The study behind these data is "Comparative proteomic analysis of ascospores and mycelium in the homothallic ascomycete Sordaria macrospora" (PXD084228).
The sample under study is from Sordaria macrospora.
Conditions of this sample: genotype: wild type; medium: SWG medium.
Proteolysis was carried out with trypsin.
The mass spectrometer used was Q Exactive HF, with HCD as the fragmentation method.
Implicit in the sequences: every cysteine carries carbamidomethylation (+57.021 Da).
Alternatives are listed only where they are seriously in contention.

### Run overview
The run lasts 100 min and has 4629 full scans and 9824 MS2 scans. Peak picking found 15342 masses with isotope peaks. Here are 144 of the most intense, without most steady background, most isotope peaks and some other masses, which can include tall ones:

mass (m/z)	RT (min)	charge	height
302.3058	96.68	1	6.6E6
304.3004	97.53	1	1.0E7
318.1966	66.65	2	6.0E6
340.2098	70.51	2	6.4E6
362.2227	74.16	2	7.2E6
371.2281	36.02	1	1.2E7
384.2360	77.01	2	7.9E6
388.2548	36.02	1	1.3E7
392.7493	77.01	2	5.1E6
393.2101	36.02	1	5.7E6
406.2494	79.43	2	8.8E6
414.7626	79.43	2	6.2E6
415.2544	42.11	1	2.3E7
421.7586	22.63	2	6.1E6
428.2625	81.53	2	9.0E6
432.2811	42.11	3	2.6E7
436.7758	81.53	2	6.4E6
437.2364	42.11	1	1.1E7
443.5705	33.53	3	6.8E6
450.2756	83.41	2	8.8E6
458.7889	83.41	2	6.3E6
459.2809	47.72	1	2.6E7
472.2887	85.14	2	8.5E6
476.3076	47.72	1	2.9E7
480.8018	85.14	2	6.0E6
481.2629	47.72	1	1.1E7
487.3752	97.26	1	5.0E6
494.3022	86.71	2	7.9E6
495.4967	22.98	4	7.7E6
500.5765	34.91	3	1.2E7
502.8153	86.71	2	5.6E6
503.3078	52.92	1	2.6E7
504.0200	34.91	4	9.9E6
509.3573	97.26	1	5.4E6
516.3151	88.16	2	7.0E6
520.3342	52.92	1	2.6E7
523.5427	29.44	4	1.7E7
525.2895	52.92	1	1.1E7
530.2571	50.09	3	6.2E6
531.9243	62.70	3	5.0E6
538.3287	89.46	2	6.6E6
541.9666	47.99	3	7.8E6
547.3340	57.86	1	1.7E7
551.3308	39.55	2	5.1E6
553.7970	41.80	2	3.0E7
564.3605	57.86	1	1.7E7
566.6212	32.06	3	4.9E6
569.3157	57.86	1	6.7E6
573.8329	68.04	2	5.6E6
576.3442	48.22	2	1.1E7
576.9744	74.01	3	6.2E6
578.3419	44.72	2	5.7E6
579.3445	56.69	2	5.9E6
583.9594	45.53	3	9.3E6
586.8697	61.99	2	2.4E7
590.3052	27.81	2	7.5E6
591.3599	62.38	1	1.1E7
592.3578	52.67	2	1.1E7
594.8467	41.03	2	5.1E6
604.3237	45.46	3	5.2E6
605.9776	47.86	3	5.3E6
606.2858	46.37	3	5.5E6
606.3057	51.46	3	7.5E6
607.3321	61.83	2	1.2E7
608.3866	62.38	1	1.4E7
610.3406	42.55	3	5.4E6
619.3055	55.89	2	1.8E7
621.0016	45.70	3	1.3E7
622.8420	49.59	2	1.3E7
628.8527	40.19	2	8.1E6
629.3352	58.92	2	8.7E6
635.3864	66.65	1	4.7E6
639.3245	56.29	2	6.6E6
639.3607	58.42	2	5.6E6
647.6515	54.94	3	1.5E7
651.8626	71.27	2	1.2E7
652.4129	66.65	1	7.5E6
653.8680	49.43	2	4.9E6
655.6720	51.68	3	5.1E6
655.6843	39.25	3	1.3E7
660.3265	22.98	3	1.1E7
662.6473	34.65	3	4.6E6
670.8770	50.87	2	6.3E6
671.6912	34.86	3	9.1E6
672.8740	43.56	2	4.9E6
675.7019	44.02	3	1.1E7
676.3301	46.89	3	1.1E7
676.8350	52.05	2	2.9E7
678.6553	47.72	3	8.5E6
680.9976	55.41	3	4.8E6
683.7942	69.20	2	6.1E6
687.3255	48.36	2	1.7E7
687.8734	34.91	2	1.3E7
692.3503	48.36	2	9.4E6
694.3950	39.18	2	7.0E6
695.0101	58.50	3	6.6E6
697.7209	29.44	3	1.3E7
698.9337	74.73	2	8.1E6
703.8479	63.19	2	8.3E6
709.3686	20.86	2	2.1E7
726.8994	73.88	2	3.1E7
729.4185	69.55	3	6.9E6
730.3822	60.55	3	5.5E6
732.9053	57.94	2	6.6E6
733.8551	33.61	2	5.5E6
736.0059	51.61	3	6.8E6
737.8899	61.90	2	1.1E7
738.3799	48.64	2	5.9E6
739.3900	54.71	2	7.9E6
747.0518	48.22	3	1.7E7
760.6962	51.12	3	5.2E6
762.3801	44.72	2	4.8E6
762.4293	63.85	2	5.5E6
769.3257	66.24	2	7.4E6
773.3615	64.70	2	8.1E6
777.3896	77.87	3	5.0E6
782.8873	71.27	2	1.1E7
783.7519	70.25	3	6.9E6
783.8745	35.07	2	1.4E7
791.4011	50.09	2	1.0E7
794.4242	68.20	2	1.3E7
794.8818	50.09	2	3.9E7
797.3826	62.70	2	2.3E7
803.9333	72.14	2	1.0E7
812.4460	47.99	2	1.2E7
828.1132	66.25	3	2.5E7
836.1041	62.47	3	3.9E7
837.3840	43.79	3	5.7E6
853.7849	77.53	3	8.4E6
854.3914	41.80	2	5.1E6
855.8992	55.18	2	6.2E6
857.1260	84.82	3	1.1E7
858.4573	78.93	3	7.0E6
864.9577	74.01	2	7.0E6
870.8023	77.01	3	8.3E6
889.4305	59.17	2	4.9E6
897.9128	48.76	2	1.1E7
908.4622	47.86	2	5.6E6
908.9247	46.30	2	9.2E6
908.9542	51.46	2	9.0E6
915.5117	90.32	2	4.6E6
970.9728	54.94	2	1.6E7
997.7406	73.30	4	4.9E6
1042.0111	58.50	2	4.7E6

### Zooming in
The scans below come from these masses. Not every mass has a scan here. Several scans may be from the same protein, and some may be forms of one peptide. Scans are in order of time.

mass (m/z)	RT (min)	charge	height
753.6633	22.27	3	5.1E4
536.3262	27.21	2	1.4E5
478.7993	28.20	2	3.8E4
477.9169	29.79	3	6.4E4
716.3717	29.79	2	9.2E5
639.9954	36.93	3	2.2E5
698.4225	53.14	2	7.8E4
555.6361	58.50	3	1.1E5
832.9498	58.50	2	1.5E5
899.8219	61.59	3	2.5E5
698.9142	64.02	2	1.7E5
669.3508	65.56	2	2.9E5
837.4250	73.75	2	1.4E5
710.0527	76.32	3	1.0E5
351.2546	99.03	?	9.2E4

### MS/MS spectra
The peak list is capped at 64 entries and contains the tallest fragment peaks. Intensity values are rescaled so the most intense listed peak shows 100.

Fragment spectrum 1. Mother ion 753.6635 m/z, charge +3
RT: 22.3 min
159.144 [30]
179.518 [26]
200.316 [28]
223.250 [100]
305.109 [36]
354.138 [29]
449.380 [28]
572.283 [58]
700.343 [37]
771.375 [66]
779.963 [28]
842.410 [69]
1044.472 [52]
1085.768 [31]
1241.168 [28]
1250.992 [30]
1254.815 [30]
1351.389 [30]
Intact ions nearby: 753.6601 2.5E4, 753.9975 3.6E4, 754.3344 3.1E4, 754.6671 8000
Assignment: ATSGM[Oxidation]GSHAGVNESDAAQSFYR 60%
From: Nucleoporin NSP1 (SMACR_00627, A0A8S8ZWC7), if the peptide is right
Peak annotations:
159.144 [30] "?"
179.518 [26] "?"
200.316 [28] "?"
223.250 [100] "?"
305.109 [36] "?"
354.138 [29] "?"
449.380 [28] "?"
572.283 [58] "y4"
700.343 [37] "y5"
771.375 [66] "y6"
779.963 [28] "?"
842.410 [69] "y7"
1044.472 [52] "y9"
1085.768 [31] "?"
1241.168 [28] "?"
1250.992 [30] "?"
1254.815 [30] "?"
1351.389 [30] "?"

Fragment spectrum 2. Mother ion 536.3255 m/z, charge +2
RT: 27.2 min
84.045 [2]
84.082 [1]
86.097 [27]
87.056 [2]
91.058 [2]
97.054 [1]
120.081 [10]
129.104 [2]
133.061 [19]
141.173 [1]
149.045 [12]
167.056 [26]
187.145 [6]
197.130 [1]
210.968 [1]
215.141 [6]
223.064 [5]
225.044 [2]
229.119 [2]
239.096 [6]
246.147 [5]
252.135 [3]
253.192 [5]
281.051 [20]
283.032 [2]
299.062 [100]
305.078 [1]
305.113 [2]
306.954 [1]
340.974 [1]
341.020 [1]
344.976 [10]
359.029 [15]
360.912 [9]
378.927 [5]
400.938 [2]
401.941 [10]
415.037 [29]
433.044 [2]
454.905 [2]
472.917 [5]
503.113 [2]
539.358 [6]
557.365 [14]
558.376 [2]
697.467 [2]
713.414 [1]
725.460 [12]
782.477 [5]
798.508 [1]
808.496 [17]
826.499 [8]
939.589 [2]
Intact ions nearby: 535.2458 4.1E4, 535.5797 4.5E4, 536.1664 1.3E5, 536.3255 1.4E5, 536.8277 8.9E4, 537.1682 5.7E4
Assignment: no reliable match

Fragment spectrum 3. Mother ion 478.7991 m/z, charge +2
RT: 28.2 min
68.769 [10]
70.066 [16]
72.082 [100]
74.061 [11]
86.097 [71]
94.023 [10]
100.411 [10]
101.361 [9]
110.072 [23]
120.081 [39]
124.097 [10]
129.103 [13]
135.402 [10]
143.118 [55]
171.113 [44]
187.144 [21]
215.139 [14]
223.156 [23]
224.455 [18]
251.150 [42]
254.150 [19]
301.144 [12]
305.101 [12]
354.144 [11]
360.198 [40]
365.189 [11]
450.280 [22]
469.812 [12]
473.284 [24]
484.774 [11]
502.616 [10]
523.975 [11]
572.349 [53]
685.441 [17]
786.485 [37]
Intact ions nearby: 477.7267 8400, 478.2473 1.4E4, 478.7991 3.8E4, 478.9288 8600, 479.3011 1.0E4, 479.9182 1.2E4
Assignment: AVTIVIGGAR 99%
From: diacylglycerol O-acyltransferase (SMACR_04324, A0A8S9A6D7)
Peak annotations:
68.769 [10] "?"
70.066 [16] "?"
72.082 [100] "imm. V"
74.061 [11] "imm. T"
86.097 [71] "imm. L/I"
94.023 [10] "?"
100.411 [10] "?"
101.361 [9] "?"
110.072 [23] "?"
120.081 [39] "?"
124.097 [10] "?"
129.103 [13] "?"
135.402 [10] "?"
143.118 [55] "a2"
171.113 [44] "b2"
187.144 [21] "TI-CO internal"
215.139 [14] "TI internal"
223.156 [23] "?"
224.455 [18] "?"
251.150 [42] "?"
254.150 [19] "b3-H2O"
301.144 [12] "?"
305.101 [12] "?"
354.144 [11] "?"
360.198 [40] "y4"
365.189 [11] "?"
450.280 [22] "?"
469.812 [12] "?"
473.284 [24] "y5"
484.774 [11] "?"
502.616 [10] "?"
523.975 [11] "?"
572.349 [53] "y6"
685.441 [17] "y7"
786.485 [37] "y8"

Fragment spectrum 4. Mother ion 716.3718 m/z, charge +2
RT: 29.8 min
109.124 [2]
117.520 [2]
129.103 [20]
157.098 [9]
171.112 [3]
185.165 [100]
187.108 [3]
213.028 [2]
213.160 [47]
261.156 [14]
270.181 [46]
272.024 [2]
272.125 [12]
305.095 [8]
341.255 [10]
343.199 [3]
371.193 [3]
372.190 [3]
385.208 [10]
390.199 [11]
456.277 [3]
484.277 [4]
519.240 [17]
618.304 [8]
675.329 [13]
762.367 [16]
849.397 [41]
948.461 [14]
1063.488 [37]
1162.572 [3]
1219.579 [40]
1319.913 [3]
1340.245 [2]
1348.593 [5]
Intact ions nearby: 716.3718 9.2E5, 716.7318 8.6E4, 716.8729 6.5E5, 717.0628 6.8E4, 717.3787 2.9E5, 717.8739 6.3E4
Assignment: VIGVDVSSGVEEGGK 99%
From: Uncharacterized protein (SMACR_02229, A0A8S8ZSZ6)
Peak annotations:
109.124 [2] "?"
117.520 [2] "?"
129.103 [20] "y1-H2O"
157.098 [9] "GV internal"
171.112 [3] "IG internal"
185.165 [100] "a2"
187.108 [3] "y2-NH3"
213.028 [2] "?"
213.160 [47] "b2"
261.156 [14] "y3"
270.181 [46] "b3"
272.024 [2] "?"
272.125 [12] "GVD internal"
305.095 [8] "?"
341.255 [10] "?"
343.199 [3] "?"
371.193 [3] "GVDV internal"
372.190 [3] "y4-H2O"
385.208 [10] "IGVD internal"
390.199 [11] "y4"
456.277 [3] "?"
484.277 [4] "b5"
519.240 [17] "y5"
618.304 [8] "y6"
675.329 [13] "y7"
762.367 [16] "y8"
849.397 [41] "y9"
948.461 [14] "y10"
1063.488 [37] "y11"
1162.572 [3] "y12"
1219.579 [40] "y13"
1319.913 [3] "?"
1340.245 [2] "?"
1348.593 [5] "?"

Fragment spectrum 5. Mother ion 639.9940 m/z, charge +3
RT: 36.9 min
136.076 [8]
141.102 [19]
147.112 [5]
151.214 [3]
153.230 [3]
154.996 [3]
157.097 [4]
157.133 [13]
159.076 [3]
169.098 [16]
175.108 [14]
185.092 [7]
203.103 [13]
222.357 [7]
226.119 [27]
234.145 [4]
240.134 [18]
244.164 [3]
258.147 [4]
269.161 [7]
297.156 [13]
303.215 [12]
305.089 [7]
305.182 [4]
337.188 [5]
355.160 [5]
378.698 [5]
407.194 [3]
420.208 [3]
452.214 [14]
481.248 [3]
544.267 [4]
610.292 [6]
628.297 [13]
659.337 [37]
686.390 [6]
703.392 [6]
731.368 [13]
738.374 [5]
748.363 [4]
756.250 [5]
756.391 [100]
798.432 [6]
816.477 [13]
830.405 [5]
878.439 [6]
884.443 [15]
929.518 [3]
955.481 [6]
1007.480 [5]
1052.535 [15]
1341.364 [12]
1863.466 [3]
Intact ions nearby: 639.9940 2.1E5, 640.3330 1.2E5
Assignment: TTFGLGSTTPAGAPPAADASK 99%
From: Nucleoporin NSP1 (SMACR_00627, A0A8S8ZWC7)
Peak annotations:
136.076 [8] "?"
141.102 [19] "PA-CO internal"
147.112 [5] "y1"
151.214 [3] "?"
153.230 [3] "?"
154.996 [3] "?"
157.097 [4] "?"
157.133 [13] "?"
159.076 [3] "AS internal"
169.098 [16] "PA internal"
175.108 [14] "a2"
185.092 [7] "b2-H2O"
203.103 [13] "b2"
222.357 [7] "?"
226.119 [27] "PAG internal"
234.145 [4] "y2"
240.134 [18] "PAA internal"
244.164 [3] "?"
258.147 [4] "LGS internal"
269.161 [7] "?"
297.156 [13] "PAGA internal"
303.215 [12] "?"
305.089 [7] "?"
305.182 [4] "y3"
337.188 [5] "APPA internal"
355.160 [5] "PAAD internal"
378.698 [5] "y8²⁺"
407.194 [3] "b4"
420.208 [3] "y4"
452.214 [14] "PPAAD internal"
481.248 [3] "?"
544.267 [4] "y6-H2O"
610.292 [6] "?"
628.297 [13] "?"
659.337 [37] "y7"
686.390 [6] "?"
703.392 [6] "?"
731.368 [13] "?"
738.374 [5] "y8-H2O"
748.363 [4] "?"
756.250 [5] "?"
756.391 [100] "y8"
798.432 [6] "?"
816.477 [13] "?"
830.405 [5] "?"
878.439 [6] "?"
884.443 [15] "y10"
929.518 [3] "?"
955.481 [6] "y11"
1007.480 [5] "?"
1052.535 [15] "y12"
1341.364 [12] "?"
1863.466 [3] "?"

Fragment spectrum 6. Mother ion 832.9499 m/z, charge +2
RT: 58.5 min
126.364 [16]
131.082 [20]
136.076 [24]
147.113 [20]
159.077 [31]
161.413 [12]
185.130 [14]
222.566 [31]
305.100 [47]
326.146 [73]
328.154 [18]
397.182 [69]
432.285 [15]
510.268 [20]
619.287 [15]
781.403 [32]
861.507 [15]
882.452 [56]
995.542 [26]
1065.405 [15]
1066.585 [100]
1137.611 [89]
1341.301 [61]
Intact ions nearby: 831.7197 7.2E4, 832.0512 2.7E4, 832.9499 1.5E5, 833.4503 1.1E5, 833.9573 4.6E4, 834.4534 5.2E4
Assignment: SAAGGALAALTGYESVVK 90%
From: UNC-45/Cro1/She4 central domain-containing protein (SMACR_08804, A0A8S8ZGG1)
Peak annotations:
126.364 [16] "?"
131.082 [20] "a2"
136.076 [24] "imm. Y"
147.113 [20] "y1"
159.077 [31] "b2"
161.413 [12] "?"
185.130 [14] "AL internal"
222.566 [31] "?"
305.100 [47] "?"
326.146 [73] "b5-H2O"
328.154 [18] "?"
397.182 [69] "b6-H2O"
432.285 [15] "y4"
510.268 [20] "b7-H2O"
619.287 [15] "?"
781.403 [32] "y7"
861.507 [15] "?"
882.452 [56] "y8"
995.542 [26] "y9"
1065.405 [15] "?"
1066.585 [100] "y10"
1137.611 [89] "y11"
1341.301 [61] "?"

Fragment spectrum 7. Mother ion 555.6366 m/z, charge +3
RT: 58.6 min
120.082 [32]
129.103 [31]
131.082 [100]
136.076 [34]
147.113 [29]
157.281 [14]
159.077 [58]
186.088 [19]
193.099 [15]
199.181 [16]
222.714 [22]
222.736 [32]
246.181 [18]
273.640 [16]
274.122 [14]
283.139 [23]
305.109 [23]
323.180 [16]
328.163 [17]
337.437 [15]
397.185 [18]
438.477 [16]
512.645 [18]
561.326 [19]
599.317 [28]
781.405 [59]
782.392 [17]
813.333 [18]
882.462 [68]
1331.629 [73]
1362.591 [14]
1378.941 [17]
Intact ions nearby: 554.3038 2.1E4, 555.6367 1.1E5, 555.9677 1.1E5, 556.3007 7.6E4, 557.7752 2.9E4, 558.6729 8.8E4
The same neutral mass as scan 6, in a different charge state and at about the same time. Recurring here: scan 6's b2, y1, y7 and y8.
Assignment: SAAGGALAALTGYESVVK 90%
From: UNC-45/Cro1/She4 central domain-containing protein (SMACR_08804, A0A8S8ZGG1)
Peak annotations:
120.082 [32] "?"
129.103 [31] "y1-H2O"
131.082 [100] "a2"
136.076 [34] "imm. Y"
147.113 [29] "y1"
157.281 [14] "?"
159.077 [58] "b2"
186.088 [19] "AGG internal"
193.099 [15] "?"
199.181 [16] "?"
222.714 [22] "?"
222.736 [32] "?"
246.181 [18] "y2"
273.640 [16] "?"
274.122 [14] "?"
283.139 [23] "?"
305.109 [23] "?"
323.180 [16] "?"
328.163 [17] "?"
337.437 [15] "?"
397.185 [18] "b6-H2O"
438.477 [16] "?"
512.645 [18] "?"
561.326 [19] "y5"
599.317 [28] "b8"
781.405 [59] "y7"
782.392 [17] "?"
813.333 [18] "?"
882.462 [68] "y8"
1331.629 [73] "?"
1362.591 [14] "?"
1378.941 [17] "?"

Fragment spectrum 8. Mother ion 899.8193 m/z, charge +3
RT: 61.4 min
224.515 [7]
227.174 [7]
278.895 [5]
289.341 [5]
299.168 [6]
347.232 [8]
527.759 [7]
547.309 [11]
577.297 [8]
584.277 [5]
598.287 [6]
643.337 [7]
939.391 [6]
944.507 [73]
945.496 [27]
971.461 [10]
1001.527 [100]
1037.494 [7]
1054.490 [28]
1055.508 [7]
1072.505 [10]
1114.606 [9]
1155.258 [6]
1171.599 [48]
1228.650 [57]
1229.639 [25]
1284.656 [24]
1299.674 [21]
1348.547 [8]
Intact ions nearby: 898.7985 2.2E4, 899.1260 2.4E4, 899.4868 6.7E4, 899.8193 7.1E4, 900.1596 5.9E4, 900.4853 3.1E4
Assignment: ELEKDEQVTVLLAGGLGPSNVAETVK with an M+1 precursor 90%
From: Uncharacterized protein (SMACR_02229, A0A8S8ZSZ6)
Peak annotations:
224.515 [7] "?"
227.174 [7] "LL internal"
278.895 [5] "?"
289.341 [5] "?"
299.168 [6] "LAGG internal"
347.232 [8] "y3"
527.759 [7] "b9-H2O²⁺"
547.309 [11] "y5"
577.297 [8] "b10-H2O²⁺"
584.277 [5] "?"
598.287 [6] "?"
643.337 [7] "?"
939.391 [6] "?"
944.507 [73] "y9"
945.496 [27] "?"
971.461 [10] "b8"
1001.527 [100] "y10"
1037.494 [7] "?"
1054.490 [28] "b9-H2O"
1055.508 [7] "b9-NH3"
1072.505 [10] "b9"
1114.606 [9] "y11"
1155.258 [6] "?"
1171.599 [48] "b10"
1228.650 [57] "y13"
1229.639 [25] "?"
1284.656 [24] "b11"
1299.674 [21] "y14"
1348.547 [8] "?"

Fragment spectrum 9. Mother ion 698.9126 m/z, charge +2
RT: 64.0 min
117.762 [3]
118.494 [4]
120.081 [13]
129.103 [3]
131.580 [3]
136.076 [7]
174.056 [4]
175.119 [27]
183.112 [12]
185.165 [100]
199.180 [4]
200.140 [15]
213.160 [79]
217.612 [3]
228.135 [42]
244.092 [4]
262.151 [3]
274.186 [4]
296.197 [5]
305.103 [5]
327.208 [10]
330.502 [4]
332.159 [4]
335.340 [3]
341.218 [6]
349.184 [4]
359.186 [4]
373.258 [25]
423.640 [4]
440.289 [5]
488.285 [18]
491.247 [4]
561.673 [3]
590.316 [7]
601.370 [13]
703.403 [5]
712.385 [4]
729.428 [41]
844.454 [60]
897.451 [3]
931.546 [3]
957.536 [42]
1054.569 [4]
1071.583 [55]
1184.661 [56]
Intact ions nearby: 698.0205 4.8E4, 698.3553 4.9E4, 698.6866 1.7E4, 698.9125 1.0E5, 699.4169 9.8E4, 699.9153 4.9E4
Assignment: IVLNLDQLDVVR 99%
From: mRNA decay factor PAT1 domain-containing protein (SMACR_04662, A0A8S8ZVE5)
Peak annotations:
117.762 [3] "?"
118.494 [4] "?"
120.081 [13] "?"
129.103 [3] "?"
131.580 [3] "?"
136.076 [7] "?"
174.056 [4] "?"
175.119 [27] "y1"
183.112 [12] "?"
185.165 [100] "a2"
199.180 [4] "?"
200.140 [15] "LN-CO internal"
213.160 [79] "b2"
217.612 [3] "?"
228.135 [42] "LN internal"
244.092 [4] "DQ internal"
262.151 [3] "?"
274.186 [4] "y2"
296.197 [5] "?"
305.103 [5] "?"
327.208 [10] "?"
330.502 [4] "?"
332.159 [4] "?"
335.340 [3] "?"
341.218 [6] "LNL internal"
349.184 [4] "?"
359.186 [4] "?"
373.258 [25] "y3"
423.640 [4] "?"
440.289 [5] "b4"
488.285 [18] "y4"
491.247 [4] "?"
561.673 [3] "?"
590.316 [7] "?"
601.370 [13] "y5"
703.403 [5] "?"
712.385 [4] "?"
729.428 [41] "y6"
844.454 [60] "y7"
897.451 [3] "?"
931.546 [3] "?"
957.536 [42] "y8"
1054.569 [4] "y9-NH3"
1071.583 [55] "y9"
1184.661 [56] "y10"

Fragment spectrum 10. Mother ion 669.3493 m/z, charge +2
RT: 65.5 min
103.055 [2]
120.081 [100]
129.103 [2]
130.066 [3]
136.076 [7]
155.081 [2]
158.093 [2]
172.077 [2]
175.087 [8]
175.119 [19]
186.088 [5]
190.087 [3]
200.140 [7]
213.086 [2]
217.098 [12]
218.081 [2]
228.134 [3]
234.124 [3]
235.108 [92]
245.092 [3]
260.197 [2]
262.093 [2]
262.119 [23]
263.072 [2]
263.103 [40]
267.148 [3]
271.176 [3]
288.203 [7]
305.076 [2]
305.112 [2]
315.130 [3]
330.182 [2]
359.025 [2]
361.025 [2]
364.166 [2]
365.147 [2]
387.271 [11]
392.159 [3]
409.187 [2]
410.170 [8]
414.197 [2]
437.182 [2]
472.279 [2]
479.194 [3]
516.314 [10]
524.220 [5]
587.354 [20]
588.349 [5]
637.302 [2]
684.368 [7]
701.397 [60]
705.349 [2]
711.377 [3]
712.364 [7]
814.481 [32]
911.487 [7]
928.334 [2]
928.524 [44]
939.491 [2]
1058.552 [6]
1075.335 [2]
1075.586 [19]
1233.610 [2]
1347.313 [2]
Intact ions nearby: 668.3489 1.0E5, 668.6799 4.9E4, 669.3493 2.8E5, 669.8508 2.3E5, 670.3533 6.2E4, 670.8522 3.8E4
Assignment: DFFNINAEVIR 99%
From: Uncharacterized protein (SMACR_02229, A0A8S8ZSZ6)
Peak annotations:
103.055 [2] "?"
120.081 [100] "imm. F"
129.103 [2] "?"
130.066 [3] "?"
136.076 [7] "?"
155.081 [2] "?"
158.093 [2] "y1-NH3"
172.077 [2] "?"
175.087 [8] "?"
175.119 [19] "y1"
186.088 [5] "NA internal"
190.087 [3] "?"
200.140 [7] "NI-CO internal"
213.086 [2] "?"
217.098 [12] "?"
218.081 [2] "?"
228.134 [3] "NI internal"
234.124 [3] "FN-CO internal"
235.108 [92] "a2"
245.092 [3] "b2-H2O"
260.197 [2] "?"
262.093 [2] "?"
262.119 [23] "FN internal"
263.072 [2] "?"
263.103 [40] "b2"
267.148 [3] "?"
271.176 [3] "y2-NH3"
288.203 [7] "y2"
305.076 [2] "?"
305.112 [2] "?"
315.130 [3] "NAE internal"
330.182 [2] "?"
359.025 [2] "?"
361.025 [2] "?"
364.166 [2] "?"
365.147 [2] "?"
387.271 [11] "y3"
392.159 [3] "b3-H2O"
409.187 [2] "FFN internal"
410.170 [8] "b3"
414.197 [2] "NAEV internal"
437.182 [2] "?"
472.279 [2] "?"
479.194 [3] "?"
516.314 [10] "y4"
524.220 [5] "b4"
587.354 [20] "y5"
588.349 [5] "?"
637.302 [2] "b5"
684.368 [7] "y6-NH3"
701.397 [60] "y6"
705.349 [2] "?"
711.377 [3] "?"
712.364 [7] "?"
814.481 [32] "y7"
911.487 [7] "y8-NH3"
928.334 [2] "?"
928.524 [44] "y8"
939.491 [2] "?"
1058.552 [6] "y9-NH3"
1075.335 [2] "?"
1075.586 [19] "y9"
1233.610 [2] "?"
1347.313 [2] "?"

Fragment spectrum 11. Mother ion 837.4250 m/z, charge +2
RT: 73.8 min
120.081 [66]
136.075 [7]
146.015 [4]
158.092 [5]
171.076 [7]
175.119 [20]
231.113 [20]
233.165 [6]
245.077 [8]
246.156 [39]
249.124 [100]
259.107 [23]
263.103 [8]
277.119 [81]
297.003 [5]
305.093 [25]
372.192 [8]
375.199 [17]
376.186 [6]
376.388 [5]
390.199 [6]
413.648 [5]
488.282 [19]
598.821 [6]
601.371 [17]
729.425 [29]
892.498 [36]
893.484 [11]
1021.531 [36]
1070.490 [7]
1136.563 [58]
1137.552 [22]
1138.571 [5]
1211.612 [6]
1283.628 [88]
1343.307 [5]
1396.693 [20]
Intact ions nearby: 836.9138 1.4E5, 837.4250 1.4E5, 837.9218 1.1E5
Assignment: EFIFDEYQILEAR with an M+1 precursor 99%
From: Uncharacterized protein (SMACR_02229, A0A8S8ZSZ6)
Peak annotations:
120.081 [66] "imm. F"
136.075 [7] "imm. Y"
146.015 [4] "?"
158.092 [5] "y1-NH3"
171.076 [7] "?"
175.119 [20] "y1"
231.113 [20] "?"
233.165 [6] "?"
245.077 [8] "DE internal"
246.156 [39] "y2"
249.124 [100] "a2"
259.107 [23] "b2-H2O"
263.103 [8] "FD internal"
277.119 [81] "b2"
297.003 [5] "?"
305.093 [25] "?"
372.192 [8] "b3-H2O"
375.199 [17] "y3"
376.186 [6] "IFD internal"
376.388 [5] "?"
390.199 [6] "b3"
413.648 [5] "?"
488.282 [19] "y4"
598.821 [6] "?"
601.371 [17] "y5"
729.425 [29] "y6"
892.498 [36] "y7"
893.484 [11] "?"
1021.531 [36] "y8"
1070.490 [7] "?"
1136.563 [58] "y9"
1137.552 [22] "?"
1138.571 [5] "?"
1211.612 [6] "?"
1283.628 [88] "y10"
1343.307 [5] "?"
1396.693 [20] "?"

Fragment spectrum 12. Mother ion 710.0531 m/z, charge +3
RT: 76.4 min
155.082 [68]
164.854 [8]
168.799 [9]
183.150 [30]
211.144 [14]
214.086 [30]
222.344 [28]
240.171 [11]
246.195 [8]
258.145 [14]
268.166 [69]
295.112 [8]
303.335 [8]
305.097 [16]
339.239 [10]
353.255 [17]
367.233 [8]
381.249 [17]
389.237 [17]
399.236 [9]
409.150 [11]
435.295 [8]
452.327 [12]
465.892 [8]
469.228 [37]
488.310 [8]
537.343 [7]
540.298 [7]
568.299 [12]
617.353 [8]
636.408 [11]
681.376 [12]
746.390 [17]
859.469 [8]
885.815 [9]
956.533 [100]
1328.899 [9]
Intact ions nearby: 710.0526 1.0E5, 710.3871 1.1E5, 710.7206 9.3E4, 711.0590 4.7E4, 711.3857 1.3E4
Assignment: GPLLVGVFM[Oxidation]NQPIEEVLEK 99%
From: Uncharacterized protein (SMACR_02229, A0A8S8ZSZ6)
Peak annotations:
155.082 [68] "b2"
164.854 [8] "?"
168.799 [9] "?"
183.150 [30] "PL-CO internal"
211.144 [14] "PL internal"
214.086 [30] "?"
222.344 [28] "?"
240.171 [11] "a3"
246.195 [8] "?"
258.145 [14] "y2-H2O"
268.166 [69] "b3"
295.112 [8] "FM[Oxidation] internal"
303.335 [8] "?"
305.097 [16] "?"
339.239 [10] "?"
353.255 [17] "a4"
367.233 [8] "?"
381.249 [17] "b4"
389.237 [17] "y3"
399.236 [9] "?"
409.150 [11] "?"
435.295 [8] "?"
452.327 [12] "?"
465.892 [8] "?"
469.228 [37] "PIEE internal"
488.310 [8] "y4"
537.343 [7] "b6"
540.298 [7] "?"
568.299 [12] "PIEEV internal"
617.353 [8] "y5"
636.408 [11] "b7"
681.376 [12] "?"
746.390 [17] "y6"
859.469 [8] "y7"
885.815 [9] "?"
956.533 [100] "y8"
1328.899 [9] "?"

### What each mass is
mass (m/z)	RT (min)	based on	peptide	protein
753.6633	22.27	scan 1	ATSGM[Oxidation]GSHAGVNESDAAQSFYR (uncertain)	Nucleoporin NSP1 (A0A8S8ZWC7), if the peptide is right
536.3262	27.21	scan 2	no label	-
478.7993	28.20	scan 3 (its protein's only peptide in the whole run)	AVTIVIGGAR	diacylglycerol O-acyltransferase (A0A8S9A6D7) (rests on one peptide)
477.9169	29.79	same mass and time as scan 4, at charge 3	VIGVDVSSGVEEGGK	Uncharacterized protein (A0A8S8ZSZ6)
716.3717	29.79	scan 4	VIGVDVSSGVEEGGK	Uncharacterized protein (A0A8S8ZSZ6)
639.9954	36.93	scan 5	TTFGLGSTTPAGAPPAADASK	Nucleoporin NSP1 (A0A8S8ZWC7)
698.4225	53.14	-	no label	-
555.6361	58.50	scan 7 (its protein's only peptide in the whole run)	SAAGGALAALTGYESVVK	UNC-45/Cro1/She4 central domain-containing protein (A0A8S8ZGG1) (rests on one peptide)
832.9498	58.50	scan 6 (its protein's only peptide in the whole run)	SAAGGALAALTGYESVVK	UNC-45/Cro1/She4 central domain-containing protein (A0A8S8ZGG1) (rests on one peptide)
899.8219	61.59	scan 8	ELEKDEQVTVLLAGGLGPSNVAETVK with an M+1 precursor	Uncharacterized protein (A0A8S8ZSZ6)
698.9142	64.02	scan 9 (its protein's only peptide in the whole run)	IVLNLDQLDVVR	mRNA decay factor PAT1 domain-containing protein (A0A8S8ZVE5) (rests on one peptide)
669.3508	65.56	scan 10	DFFNINAEVIR	Uncharacterized protein (A0A8S8ZSZ6)
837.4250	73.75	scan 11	EFIFDEYQILEAR with an M+1 precursor	Uncharacterized protein (A0A8S8ZSZ6)
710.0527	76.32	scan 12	GPLLVGVFM[Oxidation]NQPIEEVLEK	Uncharacterized protein (A0A8S8ZSZ6)
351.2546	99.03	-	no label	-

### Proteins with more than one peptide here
- Scans 4, 8, 10, 11 and 12: 5 peptides of Uncharacterized protein (SMACR_02229, A0A8S8ZSZ6). These scans cover residues 59-71, 282-292, 295-313, 380-405 and 414-428 of its 445 residues.